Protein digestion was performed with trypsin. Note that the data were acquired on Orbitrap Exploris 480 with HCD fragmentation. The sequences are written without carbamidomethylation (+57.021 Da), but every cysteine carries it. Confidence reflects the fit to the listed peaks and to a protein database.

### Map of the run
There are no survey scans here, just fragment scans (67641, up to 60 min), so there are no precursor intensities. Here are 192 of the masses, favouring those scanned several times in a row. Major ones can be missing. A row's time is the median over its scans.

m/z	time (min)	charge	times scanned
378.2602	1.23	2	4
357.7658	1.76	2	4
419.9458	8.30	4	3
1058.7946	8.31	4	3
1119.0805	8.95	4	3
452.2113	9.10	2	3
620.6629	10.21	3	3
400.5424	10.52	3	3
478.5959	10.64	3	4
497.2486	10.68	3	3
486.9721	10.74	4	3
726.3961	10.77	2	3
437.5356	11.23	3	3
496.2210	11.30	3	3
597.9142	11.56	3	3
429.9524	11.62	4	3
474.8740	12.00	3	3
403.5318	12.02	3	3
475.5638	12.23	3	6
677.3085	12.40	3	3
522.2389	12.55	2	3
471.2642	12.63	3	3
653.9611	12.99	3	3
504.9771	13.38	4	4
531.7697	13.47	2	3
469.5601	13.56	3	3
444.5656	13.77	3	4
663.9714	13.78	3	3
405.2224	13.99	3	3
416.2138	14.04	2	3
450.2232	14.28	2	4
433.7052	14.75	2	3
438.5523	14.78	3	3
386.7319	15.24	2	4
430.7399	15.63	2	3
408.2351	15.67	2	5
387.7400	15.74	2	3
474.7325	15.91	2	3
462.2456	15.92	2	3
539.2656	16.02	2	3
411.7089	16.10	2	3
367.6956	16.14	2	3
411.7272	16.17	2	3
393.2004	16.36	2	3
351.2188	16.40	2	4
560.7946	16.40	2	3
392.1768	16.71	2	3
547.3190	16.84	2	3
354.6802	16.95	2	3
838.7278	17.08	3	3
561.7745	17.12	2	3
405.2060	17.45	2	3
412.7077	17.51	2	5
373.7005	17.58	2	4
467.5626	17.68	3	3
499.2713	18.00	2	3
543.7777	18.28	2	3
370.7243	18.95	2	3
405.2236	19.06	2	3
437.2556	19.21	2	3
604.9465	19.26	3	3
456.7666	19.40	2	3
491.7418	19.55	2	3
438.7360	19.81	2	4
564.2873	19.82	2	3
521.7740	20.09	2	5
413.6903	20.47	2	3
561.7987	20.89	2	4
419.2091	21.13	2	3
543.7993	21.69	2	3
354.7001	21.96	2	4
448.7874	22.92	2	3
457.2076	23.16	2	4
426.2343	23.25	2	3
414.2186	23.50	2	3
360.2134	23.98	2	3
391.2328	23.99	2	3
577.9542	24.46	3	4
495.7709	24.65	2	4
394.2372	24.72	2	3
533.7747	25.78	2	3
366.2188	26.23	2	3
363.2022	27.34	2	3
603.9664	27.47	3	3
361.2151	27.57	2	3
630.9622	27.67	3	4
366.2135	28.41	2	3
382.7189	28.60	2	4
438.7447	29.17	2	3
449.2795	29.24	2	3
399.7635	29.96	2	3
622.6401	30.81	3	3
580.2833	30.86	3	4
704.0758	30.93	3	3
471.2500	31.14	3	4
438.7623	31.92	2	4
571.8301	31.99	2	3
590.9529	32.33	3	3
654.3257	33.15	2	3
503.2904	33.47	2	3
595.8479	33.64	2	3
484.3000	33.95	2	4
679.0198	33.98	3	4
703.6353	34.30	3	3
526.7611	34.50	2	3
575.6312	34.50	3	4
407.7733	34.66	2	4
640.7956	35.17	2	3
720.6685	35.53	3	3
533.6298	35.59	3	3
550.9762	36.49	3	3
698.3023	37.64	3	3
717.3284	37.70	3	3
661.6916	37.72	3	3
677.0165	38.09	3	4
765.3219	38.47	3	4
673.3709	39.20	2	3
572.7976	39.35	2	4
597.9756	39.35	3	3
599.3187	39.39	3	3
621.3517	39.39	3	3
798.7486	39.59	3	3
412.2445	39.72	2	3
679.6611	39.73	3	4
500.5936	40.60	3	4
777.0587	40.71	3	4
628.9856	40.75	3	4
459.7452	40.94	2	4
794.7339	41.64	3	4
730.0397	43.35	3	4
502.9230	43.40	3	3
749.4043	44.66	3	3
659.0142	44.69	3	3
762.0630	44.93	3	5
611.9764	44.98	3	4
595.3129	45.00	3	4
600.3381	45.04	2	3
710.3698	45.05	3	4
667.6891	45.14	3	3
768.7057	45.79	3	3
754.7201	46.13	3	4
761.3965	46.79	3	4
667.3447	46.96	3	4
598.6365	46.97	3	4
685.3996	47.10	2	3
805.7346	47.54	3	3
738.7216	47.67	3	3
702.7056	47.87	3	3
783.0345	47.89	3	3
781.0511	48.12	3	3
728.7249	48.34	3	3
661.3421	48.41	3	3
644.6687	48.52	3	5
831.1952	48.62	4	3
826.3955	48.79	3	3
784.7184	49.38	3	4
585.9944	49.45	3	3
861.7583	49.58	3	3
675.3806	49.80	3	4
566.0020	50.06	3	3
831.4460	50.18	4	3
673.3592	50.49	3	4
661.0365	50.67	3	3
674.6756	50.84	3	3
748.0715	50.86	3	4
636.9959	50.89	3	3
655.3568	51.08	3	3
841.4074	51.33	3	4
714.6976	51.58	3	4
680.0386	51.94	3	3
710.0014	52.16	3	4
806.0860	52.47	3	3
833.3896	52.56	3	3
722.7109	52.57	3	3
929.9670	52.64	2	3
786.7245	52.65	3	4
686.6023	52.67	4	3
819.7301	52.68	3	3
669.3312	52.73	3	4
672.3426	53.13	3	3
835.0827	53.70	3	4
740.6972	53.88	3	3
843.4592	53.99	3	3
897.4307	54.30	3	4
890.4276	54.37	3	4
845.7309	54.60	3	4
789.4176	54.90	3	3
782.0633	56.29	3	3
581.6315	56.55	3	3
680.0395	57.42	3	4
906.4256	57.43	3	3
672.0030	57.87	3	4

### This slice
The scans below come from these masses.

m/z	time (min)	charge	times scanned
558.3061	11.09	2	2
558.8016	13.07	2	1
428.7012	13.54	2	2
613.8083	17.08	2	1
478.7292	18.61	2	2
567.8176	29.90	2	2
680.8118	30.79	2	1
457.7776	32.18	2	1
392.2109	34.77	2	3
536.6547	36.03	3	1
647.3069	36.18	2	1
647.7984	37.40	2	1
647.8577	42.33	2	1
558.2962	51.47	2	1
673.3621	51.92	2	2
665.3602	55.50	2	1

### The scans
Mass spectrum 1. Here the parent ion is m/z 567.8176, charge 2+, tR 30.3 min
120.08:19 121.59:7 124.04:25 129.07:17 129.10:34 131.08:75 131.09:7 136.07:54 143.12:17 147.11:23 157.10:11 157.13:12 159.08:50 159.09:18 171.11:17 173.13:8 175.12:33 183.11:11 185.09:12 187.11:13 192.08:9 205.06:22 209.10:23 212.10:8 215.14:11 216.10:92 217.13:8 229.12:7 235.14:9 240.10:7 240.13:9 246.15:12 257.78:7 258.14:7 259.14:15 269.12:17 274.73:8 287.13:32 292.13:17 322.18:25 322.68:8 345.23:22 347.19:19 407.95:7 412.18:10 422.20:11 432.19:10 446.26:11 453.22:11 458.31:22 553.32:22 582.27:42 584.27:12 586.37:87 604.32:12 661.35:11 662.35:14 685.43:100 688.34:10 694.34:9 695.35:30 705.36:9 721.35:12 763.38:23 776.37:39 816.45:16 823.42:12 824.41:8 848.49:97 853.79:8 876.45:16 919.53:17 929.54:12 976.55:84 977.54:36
Suggested sequence: SAGAYVQIVAR
Chance of being right: 0.99
Fragment ions: 129.07 is int(AG), 131.08 is a2, 136.07 is immonium Y, 143.12 is int(VA-CO), 159.08 is b2, 171.11 is int(VA), 175.12 is y1, 216.10 is b3, 246.15 is y2, 259.14 is a4, 269.12 is b4-H2O, 287.13 is b4, 292.13 is int(GAY), 345.23 is y3, 432.19 is b5-H2O, 458.31 is y4, 586.37 is y5, 685.43 is y6, 848.49 is y7, 919.53 is y8, 976.55 is y9

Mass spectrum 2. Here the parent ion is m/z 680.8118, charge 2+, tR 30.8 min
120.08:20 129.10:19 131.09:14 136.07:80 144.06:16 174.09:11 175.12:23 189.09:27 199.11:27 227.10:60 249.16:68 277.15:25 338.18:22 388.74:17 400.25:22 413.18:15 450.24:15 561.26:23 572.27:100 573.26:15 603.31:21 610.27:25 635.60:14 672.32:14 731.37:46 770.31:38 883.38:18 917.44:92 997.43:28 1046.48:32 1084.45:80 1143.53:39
Suggested sequence: LYSNLCCQFR
Chance of being right: 0.99
Fragment ions: 120.08 is immonium F, 136.07 is immonium Y, 175.12 is y1, 249.16 is a2, 277.15 is b2, 450.24 is y3, 610.27 is y4, 770.31 is y5, 883.38 is y6, 997.43 is y7, 1084.45 is y8

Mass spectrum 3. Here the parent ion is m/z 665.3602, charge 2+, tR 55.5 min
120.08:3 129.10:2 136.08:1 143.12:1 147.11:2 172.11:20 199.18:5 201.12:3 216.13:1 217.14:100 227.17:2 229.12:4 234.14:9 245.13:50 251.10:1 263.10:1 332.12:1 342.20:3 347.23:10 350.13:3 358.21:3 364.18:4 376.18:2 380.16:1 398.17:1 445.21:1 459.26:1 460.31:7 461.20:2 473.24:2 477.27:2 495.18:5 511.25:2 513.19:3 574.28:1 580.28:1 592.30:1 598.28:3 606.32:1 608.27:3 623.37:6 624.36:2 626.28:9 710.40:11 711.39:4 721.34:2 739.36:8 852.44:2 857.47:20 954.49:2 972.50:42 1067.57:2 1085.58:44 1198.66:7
Suggested sequence: MLIDFSYLLSK
Chance of being right: 0.99
Fragment ions: 120.08 is immonium F, 129.10 is y1-H2O, 136.08 is immonium Y, 147.11 is y1, 199.18 is int(LI-CO), 201.12 is int(LS), 216.13 is y2-H2O, 217.14 is a2, 227.17 is int(LI), 229.12 is int(ID), 234.14 is y2, 245.13 is b2, 251.10 is int(SY), 263.10 is int(DF), 332.12 is int(DFS-H2O), 342.20 is int(LID), 347.23 is y3, 350.13 is int(DFS), 358.21 is b3, 364.18 is int(SYL), 376.18 is int(IDF), 380.16 is int(FSY-H2O), 398.17 is int(FSY), 460.31 is y4, 473.24 is b4, 477.27 is int(SYLL), 511.25 is int(FSYL), 513.19 is int(DFSY), 623.37 is y5, 710.40 is y6, 857.47 is y7, 954.49 is y8-H2O, 972.50 is y8, 1067.57 is y9-H2O, 1085.58 is y9, 1198.66 is y10

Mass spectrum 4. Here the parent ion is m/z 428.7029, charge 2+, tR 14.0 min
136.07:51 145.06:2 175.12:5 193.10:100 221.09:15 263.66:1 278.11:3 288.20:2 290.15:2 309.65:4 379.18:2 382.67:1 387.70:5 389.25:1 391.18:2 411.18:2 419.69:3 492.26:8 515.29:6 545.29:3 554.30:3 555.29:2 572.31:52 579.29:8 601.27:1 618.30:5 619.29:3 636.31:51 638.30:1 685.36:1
Suggested sequence: GYGSGM[+15.9949]LR
Chance of being right: 0.99
Fragment ions: 136.07 is immonium Y, 145.06 is int(GS), 175.12 is y1, 193.10 is a2, 221.09 is b2, 278.11 is b3, 288.20 is y2, 290.15 is y5 2+, 309.65 is y6-H2O 2+, 391.18 is y7-H2O 2+, 419.69 is parent-H2O 2+, 492.26 is y4, 515.29 is y5-CH4SO, 572.31 is y6-CH4SO, 579.29 is y5, 618.30 is y6-H2O, 636.31 is y6

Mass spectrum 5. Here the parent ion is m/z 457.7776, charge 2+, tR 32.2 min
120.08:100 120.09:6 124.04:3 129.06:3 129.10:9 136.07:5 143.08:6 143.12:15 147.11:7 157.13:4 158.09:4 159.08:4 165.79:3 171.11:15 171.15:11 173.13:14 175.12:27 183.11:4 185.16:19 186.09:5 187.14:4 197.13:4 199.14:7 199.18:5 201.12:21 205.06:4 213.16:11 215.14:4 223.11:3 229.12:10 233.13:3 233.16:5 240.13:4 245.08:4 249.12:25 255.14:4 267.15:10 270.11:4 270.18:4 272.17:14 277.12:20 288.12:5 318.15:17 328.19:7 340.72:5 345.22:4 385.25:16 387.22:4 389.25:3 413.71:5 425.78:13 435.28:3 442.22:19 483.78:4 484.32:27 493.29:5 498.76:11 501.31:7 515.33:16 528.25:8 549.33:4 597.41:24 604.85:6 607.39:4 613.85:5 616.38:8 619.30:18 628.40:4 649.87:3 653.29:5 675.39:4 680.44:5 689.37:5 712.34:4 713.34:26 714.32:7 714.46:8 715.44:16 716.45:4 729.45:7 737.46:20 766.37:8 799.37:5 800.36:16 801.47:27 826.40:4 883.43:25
Suggested sequence: IGM[+15.9949]LVLPR
Chance of being right: 0.99
Fragment ions: 143.12 is a2, 158.09 is y1-NH3, 171.11 is b2, 175.12 is y1, 255.14 is y2-NH3, 272.17 is y2, 318.15 is b3, 385.25 is y3, 425.78 is parent-CH4SO 2+, 484.32 is y4, 597.41 is y5, 680.44 is y6-CH4SO, 737.46 is y7-CH4SO, 801.47 is y7

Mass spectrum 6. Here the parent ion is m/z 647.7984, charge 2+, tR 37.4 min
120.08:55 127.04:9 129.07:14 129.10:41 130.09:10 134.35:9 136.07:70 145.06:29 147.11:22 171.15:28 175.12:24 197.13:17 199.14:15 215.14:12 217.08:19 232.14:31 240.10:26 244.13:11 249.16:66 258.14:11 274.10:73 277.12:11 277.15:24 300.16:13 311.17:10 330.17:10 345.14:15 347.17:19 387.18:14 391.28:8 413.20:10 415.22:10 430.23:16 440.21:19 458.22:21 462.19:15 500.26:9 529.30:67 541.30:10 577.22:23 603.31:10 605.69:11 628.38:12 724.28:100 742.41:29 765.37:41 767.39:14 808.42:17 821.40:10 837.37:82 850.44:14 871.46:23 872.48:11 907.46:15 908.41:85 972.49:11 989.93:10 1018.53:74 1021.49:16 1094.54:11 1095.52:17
Suggested sequence: SGELAIFDDN[+0.9840]GR
Chance of being right: 0.98
Fragment ions: 120.08 is immonium F, 145.06 is b2, 175.12 is y1, 232.14 is y2, 274.10 is b3, 347.17 is y3, 387.18 is b4, 430.23 is a5, 440.21 is b5-H2O, 458.22 is b5, 462.19 is y4, 577.22 is y5, 724.28 is y6, 837.37 is y7, 908.41 is y8, 1021.49 is y9

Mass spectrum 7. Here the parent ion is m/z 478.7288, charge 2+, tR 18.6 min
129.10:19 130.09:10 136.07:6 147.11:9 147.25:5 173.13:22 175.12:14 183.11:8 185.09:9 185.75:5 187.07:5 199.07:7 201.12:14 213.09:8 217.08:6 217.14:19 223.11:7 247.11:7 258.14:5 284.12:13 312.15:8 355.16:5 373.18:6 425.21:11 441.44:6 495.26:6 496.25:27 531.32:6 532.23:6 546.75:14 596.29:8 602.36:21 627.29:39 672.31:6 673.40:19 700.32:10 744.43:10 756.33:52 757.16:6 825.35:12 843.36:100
Suggested sequence: ISEMASYR
Chance of being right: 0.99
Fragment ions: 136.07 is immonium Y, 173.13 is a2, 175.12 is y1, 183.11 is b2-H2O, 199.07 is int(SE-H2O), 201.12 is b2, 217.08 is int(SE), 312.15 is b3-H2O, 425.21 is y3, 496.25 is y4, 627.29 is y5, 756.33 is y6, 825.35 is y7-H2O, 843.36 is y7

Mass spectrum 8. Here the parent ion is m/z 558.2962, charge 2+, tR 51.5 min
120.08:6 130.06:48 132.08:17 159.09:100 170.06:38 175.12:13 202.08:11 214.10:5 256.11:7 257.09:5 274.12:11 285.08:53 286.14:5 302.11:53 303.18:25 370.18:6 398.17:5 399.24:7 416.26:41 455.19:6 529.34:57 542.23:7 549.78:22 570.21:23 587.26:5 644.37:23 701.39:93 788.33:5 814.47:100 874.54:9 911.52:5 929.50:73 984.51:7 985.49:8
Suggested sequence: WDLGDILGAR
Chance of being right: 0.99
Fragment ions: 159.09 is immonium W, 175.12 is y1, 274.12 is a2, 302.11 is b2, 303.18 is y3, 399.24 is y4-NH3, 416.26 is y4, 529.34 is y5, 549.78 is parent-NH3 2+, 644.37 is y6, 701.39 is y7, 814.47 is y8, 929.50 is y9

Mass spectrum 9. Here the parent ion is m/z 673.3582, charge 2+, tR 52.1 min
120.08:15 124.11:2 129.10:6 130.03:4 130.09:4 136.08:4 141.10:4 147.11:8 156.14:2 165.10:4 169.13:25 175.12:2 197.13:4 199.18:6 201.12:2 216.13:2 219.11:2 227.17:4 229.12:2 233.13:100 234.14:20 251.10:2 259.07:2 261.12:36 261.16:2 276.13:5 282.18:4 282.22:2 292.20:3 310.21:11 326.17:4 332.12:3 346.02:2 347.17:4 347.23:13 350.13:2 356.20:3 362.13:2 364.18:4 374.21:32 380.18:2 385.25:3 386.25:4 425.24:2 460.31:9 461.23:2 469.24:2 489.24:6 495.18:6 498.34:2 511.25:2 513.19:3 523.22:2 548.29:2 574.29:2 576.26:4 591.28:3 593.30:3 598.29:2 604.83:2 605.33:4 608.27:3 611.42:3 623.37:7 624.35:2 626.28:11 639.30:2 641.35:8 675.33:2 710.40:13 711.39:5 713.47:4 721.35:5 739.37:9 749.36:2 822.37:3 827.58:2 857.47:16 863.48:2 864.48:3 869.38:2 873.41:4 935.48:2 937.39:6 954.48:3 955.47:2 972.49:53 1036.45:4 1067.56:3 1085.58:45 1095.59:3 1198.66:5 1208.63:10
Compared with scan 3, the neutral mass is about 16.00 Da heavier. Recurring here: that scan's y3, y4, y5, y6, y7, y8, y9 and y10. Shifted by that mass: scan 3's b2 to 261.12, b3 to 374.21, b4 to 489.24.
Suggested sequence: M[+15.9949]LIDFSYLLSK
Chance of being right: 0.99
Fragment ions: 120.08 is immonium F, 129.10 is y1-H2O, 130.09 is y1-NH3, 136.08 is immonium Y, 147.11 is y1, 197.13 is b2-CH4SO, 199.18 is int(LI-CO), 216.13 is y2-H2O, 227.17 is int(LI), 229.12 is int(ID), 233.13 is a2, 234.14 is y2, 251.10 is int(SY), 261.12 is b2, 310.21 is b3-CH4SO, 332.12 is int(DFS-H2O), 347.23 is y3, 350.13 is int(DFS), 356.20 is b3-H2O, 364.18 is int(SYL), 374.21 is b3, 425.24 is b4-CH4SO, 460.31 is y4, 489.24 is b4, 511.25 is int(FSYL), 513.19 is int(DFSY), 623.37 is y5, 641.35 is parent-CH4SO 2+, 710.40 is y6, 857.47 is y7, 935.48 is b8-CH4SO, 954.48 is y8-H2O, 955.47 is y8-NH3, 972.49 is y8, 1067.56 is y9-H2O, 1085.58 is y9, 1198.66 is y10

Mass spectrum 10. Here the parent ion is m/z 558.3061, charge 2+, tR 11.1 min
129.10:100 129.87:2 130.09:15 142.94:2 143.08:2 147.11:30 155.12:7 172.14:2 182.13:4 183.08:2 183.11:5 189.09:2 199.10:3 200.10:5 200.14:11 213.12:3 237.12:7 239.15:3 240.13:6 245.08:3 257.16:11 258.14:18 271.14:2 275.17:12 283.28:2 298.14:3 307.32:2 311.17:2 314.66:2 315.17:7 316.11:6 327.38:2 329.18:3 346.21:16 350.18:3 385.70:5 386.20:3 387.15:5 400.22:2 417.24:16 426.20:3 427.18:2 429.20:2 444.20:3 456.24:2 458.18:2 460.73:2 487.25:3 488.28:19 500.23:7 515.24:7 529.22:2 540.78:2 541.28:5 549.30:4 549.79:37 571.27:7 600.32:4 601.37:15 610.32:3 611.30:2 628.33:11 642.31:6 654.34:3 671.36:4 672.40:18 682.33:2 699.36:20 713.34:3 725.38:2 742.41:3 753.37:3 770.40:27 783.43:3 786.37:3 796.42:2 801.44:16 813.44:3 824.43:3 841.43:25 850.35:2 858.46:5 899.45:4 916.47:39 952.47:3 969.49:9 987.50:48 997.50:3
Suggested sequence: KADEALAAAQK
Chance of being right: 0.99
Fragment ions: 129.10 is y1-H2O, 130.09 is y1-NH3, 143.08 is int(AA), 147.11 is y1, 172.14 is a2, 182.13 is b2-H2O, 183.11 is b2-NH3, 200.10 is int(AQ), 200.14 is b2, 245.08 is int(DE), 257.16 is y2-H2O, 258.14 is y2-NH3, 271.14 is int(AAQ), 275.17 is y2, 298.14 is b3-NH3, 314.66 is b6 2+, 315.17 is b3, 316.11 is int(ADE), 329.18 is y3-NH3, 346.21 is y3, 350.18 is b7 2+, 385.70 is b8 2+, 387.15 is int(ADEA), 400.22 is y4-NH3, 417.24 is y4, 426.20 is b4-H2O, 427.18 is b4-NH3, 429.20 is int(DEAL), 444.20 is b4, 488.28 is y5, 515.24 is b5, 549.30 is parent-H2O 2+, 549.79 is parent-NH3 2+, 601.37 is y6, 610.32 is b6-H2O, 611.30 is b6-NH3, 628.33 is b6, 672.40 is y7, 682.33 is b7-NH3, 699.36 is b7, 753.37 is b8-NH3, 770.40 is b8, 783.43 is y8-H2O, 801.44 is y8, 813.44 is a9, 841.43 is b9, 899.45 is y9-NH3, 916.47 is y9, 952.47 is b10-NH3, 969.49 is b10, 987.50 is y10

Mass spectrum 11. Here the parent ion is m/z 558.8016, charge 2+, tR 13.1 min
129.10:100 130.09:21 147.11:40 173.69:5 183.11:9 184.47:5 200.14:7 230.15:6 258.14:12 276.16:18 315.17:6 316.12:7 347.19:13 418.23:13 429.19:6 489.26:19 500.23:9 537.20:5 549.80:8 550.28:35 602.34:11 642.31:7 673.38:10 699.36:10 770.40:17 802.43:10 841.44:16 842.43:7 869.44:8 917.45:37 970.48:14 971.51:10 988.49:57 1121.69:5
Relative to scan 10, the neutral mass is about 0.99 Da heavier. Shared peaks include that scan's b2, b3, b7, b8, b9 and y1. Moved by the same mass: scan 10's b10 to 970.48, y2 to 276.16, y3 to 347.19, y4 to 418.23, y5 to 489.26.
Suggested sequence: KADEALAAAQ[+0.9840]K
Chance of being right: 0.90
Fragment ions: 129.10 is y1-H2O, 130.09 is y1-NH3, 147.11 is y1, 183.11 is b2-NH3, 200.14 is b2, 258.14 is y2-H2O, 276.16 is y2, 315.17 is b3, 347.19 is y3, 418.23 is y4, 489.26 is y5, 549.80 is parent-H2O 2+, 550.28 is parent-NH3 2+, 602.34 is y6, 673.38 is y7, 699.36 is b7, 770.40 is b8, 802.43 is y8, 841.44 is b9, 917.45 is y9, 970.48 is b10, 988.49 is y10

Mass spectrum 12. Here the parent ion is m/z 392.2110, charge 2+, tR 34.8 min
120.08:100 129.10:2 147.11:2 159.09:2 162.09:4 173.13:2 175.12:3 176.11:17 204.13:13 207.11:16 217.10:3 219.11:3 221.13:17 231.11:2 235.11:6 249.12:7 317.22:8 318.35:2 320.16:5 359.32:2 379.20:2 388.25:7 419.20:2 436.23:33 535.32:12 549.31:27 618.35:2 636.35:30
Suggested sequence: FSIGFGR
Chance of being right: 0.95
Fragment ions: 120.08 is immonium F, 175.12 is y1, 207.11 is a2, 217.10 is b2-H2O, 235.11 is b2, 379.20 is y3, 419.20 is y4-NH3, 436.23 is y4, 549.31 is y5, 636.35 is y6

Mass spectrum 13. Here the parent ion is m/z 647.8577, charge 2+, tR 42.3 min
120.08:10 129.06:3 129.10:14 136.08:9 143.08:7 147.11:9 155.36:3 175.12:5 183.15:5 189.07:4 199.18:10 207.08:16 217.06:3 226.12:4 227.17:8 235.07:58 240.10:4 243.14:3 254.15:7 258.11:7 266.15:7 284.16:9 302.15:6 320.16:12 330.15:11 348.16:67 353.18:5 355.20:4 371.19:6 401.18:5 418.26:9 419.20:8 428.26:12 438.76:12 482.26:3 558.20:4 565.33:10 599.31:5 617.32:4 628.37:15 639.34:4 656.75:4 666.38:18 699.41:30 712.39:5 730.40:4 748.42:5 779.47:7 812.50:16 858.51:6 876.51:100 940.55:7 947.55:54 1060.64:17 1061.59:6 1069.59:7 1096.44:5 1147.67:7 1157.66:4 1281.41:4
Suggested sequence: M[+15.9949]SLAPLTFGTLK
Chance of being right: 0.99
Fragment ions: 120.08 is immonium F, 129.10 is y1-H2O, 147.11 is y1, 207.08 is a2, 217.06 is b2-H2O, 235.07 is b2, 284.16 is b3-CH4SO, 320.16 is a3, 330.15 is b3-H2O, 348.16 is b3, 355.20 is b4-CH4SO, 401.18 is b4-H2O, 418.26 is y4, 419.20 is b4, 438.76 is y8 2+, 565.33 is y5, 639.34 is parent-NH3 2+, 666.38 is y6, 779.47 is y7, 858.51 is y8-H2O, 876.51 is y8, 947.55 is y9, 1060.64 is y10, 1147.67 is y11

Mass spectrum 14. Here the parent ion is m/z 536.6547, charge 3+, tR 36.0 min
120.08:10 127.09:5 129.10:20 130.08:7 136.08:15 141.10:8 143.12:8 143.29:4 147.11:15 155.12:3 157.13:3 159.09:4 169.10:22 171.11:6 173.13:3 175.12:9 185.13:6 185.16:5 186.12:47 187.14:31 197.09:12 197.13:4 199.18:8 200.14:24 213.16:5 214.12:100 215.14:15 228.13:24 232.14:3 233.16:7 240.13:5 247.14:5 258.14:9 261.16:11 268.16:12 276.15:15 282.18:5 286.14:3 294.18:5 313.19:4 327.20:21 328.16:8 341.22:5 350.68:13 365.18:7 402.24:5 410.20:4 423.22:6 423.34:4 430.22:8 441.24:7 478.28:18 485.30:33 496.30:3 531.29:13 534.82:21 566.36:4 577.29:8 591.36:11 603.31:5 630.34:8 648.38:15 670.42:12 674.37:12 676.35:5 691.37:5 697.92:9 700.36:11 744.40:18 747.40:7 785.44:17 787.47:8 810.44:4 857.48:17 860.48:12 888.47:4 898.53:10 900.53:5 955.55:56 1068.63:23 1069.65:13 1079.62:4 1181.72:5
Suggested sequence: VNVNIIGLDGKPQLK
Chance of being right: 0.99
Fragment ions: 129.10 is y1-H2O, 130.08 is y1-NH3, 143.12 is int(IG-CO), 147.11 is y1, 171.11 is int(IG), 186.12 is a2, 197.09 is b2-NH3, 200.14 is int(NI-CO), 214.12 is b2, 228.13 is int(NI), 286.14 is int(GLD), 313.19 is b3, 327.20 is y6-NH3 2+, 328.16 is int(NVN), 341.22 is int(NII), 410.20 is b4-NH3, 441.24 is int(NVNI), 478.28 is y9 2+, 485.30 is y4, 534.82 is y10 2+, 591.36 is y11 2+, 648.38 is y12 2+, 670.42 is y6, 697.92 is y13 2+, 785.44 is y7, 898.53 is y8, 955.55 is y9, 1068.63 is y10, 1181.72 is y11

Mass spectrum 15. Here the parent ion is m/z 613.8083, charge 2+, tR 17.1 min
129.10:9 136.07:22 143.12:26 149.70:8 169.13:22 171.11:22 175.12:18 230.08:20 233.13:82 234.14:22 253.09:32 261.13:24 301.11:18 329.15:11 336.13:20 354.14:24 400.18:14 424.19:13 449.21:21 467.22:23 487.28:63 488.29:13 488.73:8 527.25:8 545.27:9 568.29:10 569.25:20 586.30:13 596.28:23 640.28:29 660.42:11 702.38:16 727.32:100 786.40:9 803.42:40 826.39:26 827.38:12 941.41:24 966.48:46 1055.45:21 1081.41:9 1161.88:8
Suggested sequence: M[+15.9949]LYTSQPGVSK
Chance of being right: 0.99
Fragment ions: 129.10 is y1-H2O, 136.07 is immonium Y, 233.13 is a2, 234.14 is y2, 261.13 is b2, 424.19 is b3, 487.28 is y5, 702.38 is y7, 786.40 is y8-NH3, 803.42 is y8, 966.48 is y9

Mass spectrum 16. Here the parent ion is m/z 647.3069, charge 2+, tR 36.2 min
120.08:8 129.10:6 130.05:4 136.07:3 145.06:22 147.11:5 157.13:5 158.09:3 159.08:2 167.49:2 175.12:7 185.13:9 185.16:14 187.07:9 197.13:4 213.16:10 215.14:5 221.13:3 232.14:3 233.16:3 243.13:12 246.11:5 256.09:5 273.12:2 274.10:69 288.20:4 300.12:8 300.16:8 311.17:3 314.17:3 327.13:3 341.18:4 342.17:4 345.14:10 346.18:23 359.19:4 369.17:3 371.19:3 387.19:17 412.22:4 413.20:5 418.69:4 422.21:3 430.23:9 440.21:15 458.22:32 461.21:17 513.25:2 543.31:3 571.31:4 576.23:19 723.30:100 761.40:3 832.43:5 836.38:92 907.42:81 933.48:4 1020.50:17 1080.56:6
Compared with scan 6, the neutral mass is about 0.98 Da lighter. Recurring here: that scan's b2, b3, b4, b5, y1 and y2. Moved by the same mass: that scan's y3 to 346.18, y4 to 461.21, y5 to 576.23, y6 to 723.30, y7 to 836.38.
Suggested sequence: SGELAIFDDNGR
Chance of being right: 0.99
Fragment ions: 120.08 is immonium F, 145.06 is b2, 157.13 is int(LA-CO), 158.09 is y1-NH3, 159.08 is int(GE-CO), 175.12 is y1, 185.13 is int(LA), 187.07 is int(GE), 215.14 is int(EL-CO), 232.14 is y2, 243.13 is int(EL), 246.11 is a3, 256.09 is b3-H2O, 274.10 is b3, 300.16 is int(GEL), 314.17 is int(ELA), 346.18 is y3, 359.19 is a4, 369.17 is b4-H2O, 371.19 is int(GELA), 387.19 is b4, 418.69 is y7 2+, 430.23 is a5, 440.21 is b5-H2O, 458.22 is b5, 461.21 is y4, 543.31 is a6, 571.31 is b6, 576.23 is y5, 723.30 is y6, 836.38 is y7, 907.42 is y8, 1020.50 is y9

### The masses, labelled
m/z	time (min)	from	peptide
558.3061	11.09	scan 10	KADEALAAAQK
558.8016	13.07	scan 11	KADEALAAAQ[+0.9840]K
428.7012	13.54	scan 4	GYGSGM[+15.9949]LR
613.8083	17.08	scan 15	M[+15.9949]LYTSQPGVSK
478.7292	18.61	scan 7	ISEMASYR
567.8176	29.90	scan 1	SAGAYVQIVAR
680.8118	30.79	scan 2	LYSNLCCQFR
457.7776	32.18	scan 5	IGM[+15.9949]LVLPR
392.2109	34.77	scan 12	FSIGFGR
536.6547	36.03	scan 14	VNVNIIGLDGKPQLK
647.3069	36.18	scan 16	SGELAIFDDNGR
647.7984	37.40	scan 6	SGELAIFDDN[+0.9840]GR
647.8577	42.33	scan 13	M[+15.9949]SLAPLTFGTLK
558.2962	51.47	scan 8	WDLGDILGAR
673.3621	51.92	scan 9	M[+15.9949]LIDFSYLLSK
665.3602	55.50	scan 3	MLIDFSYLLSK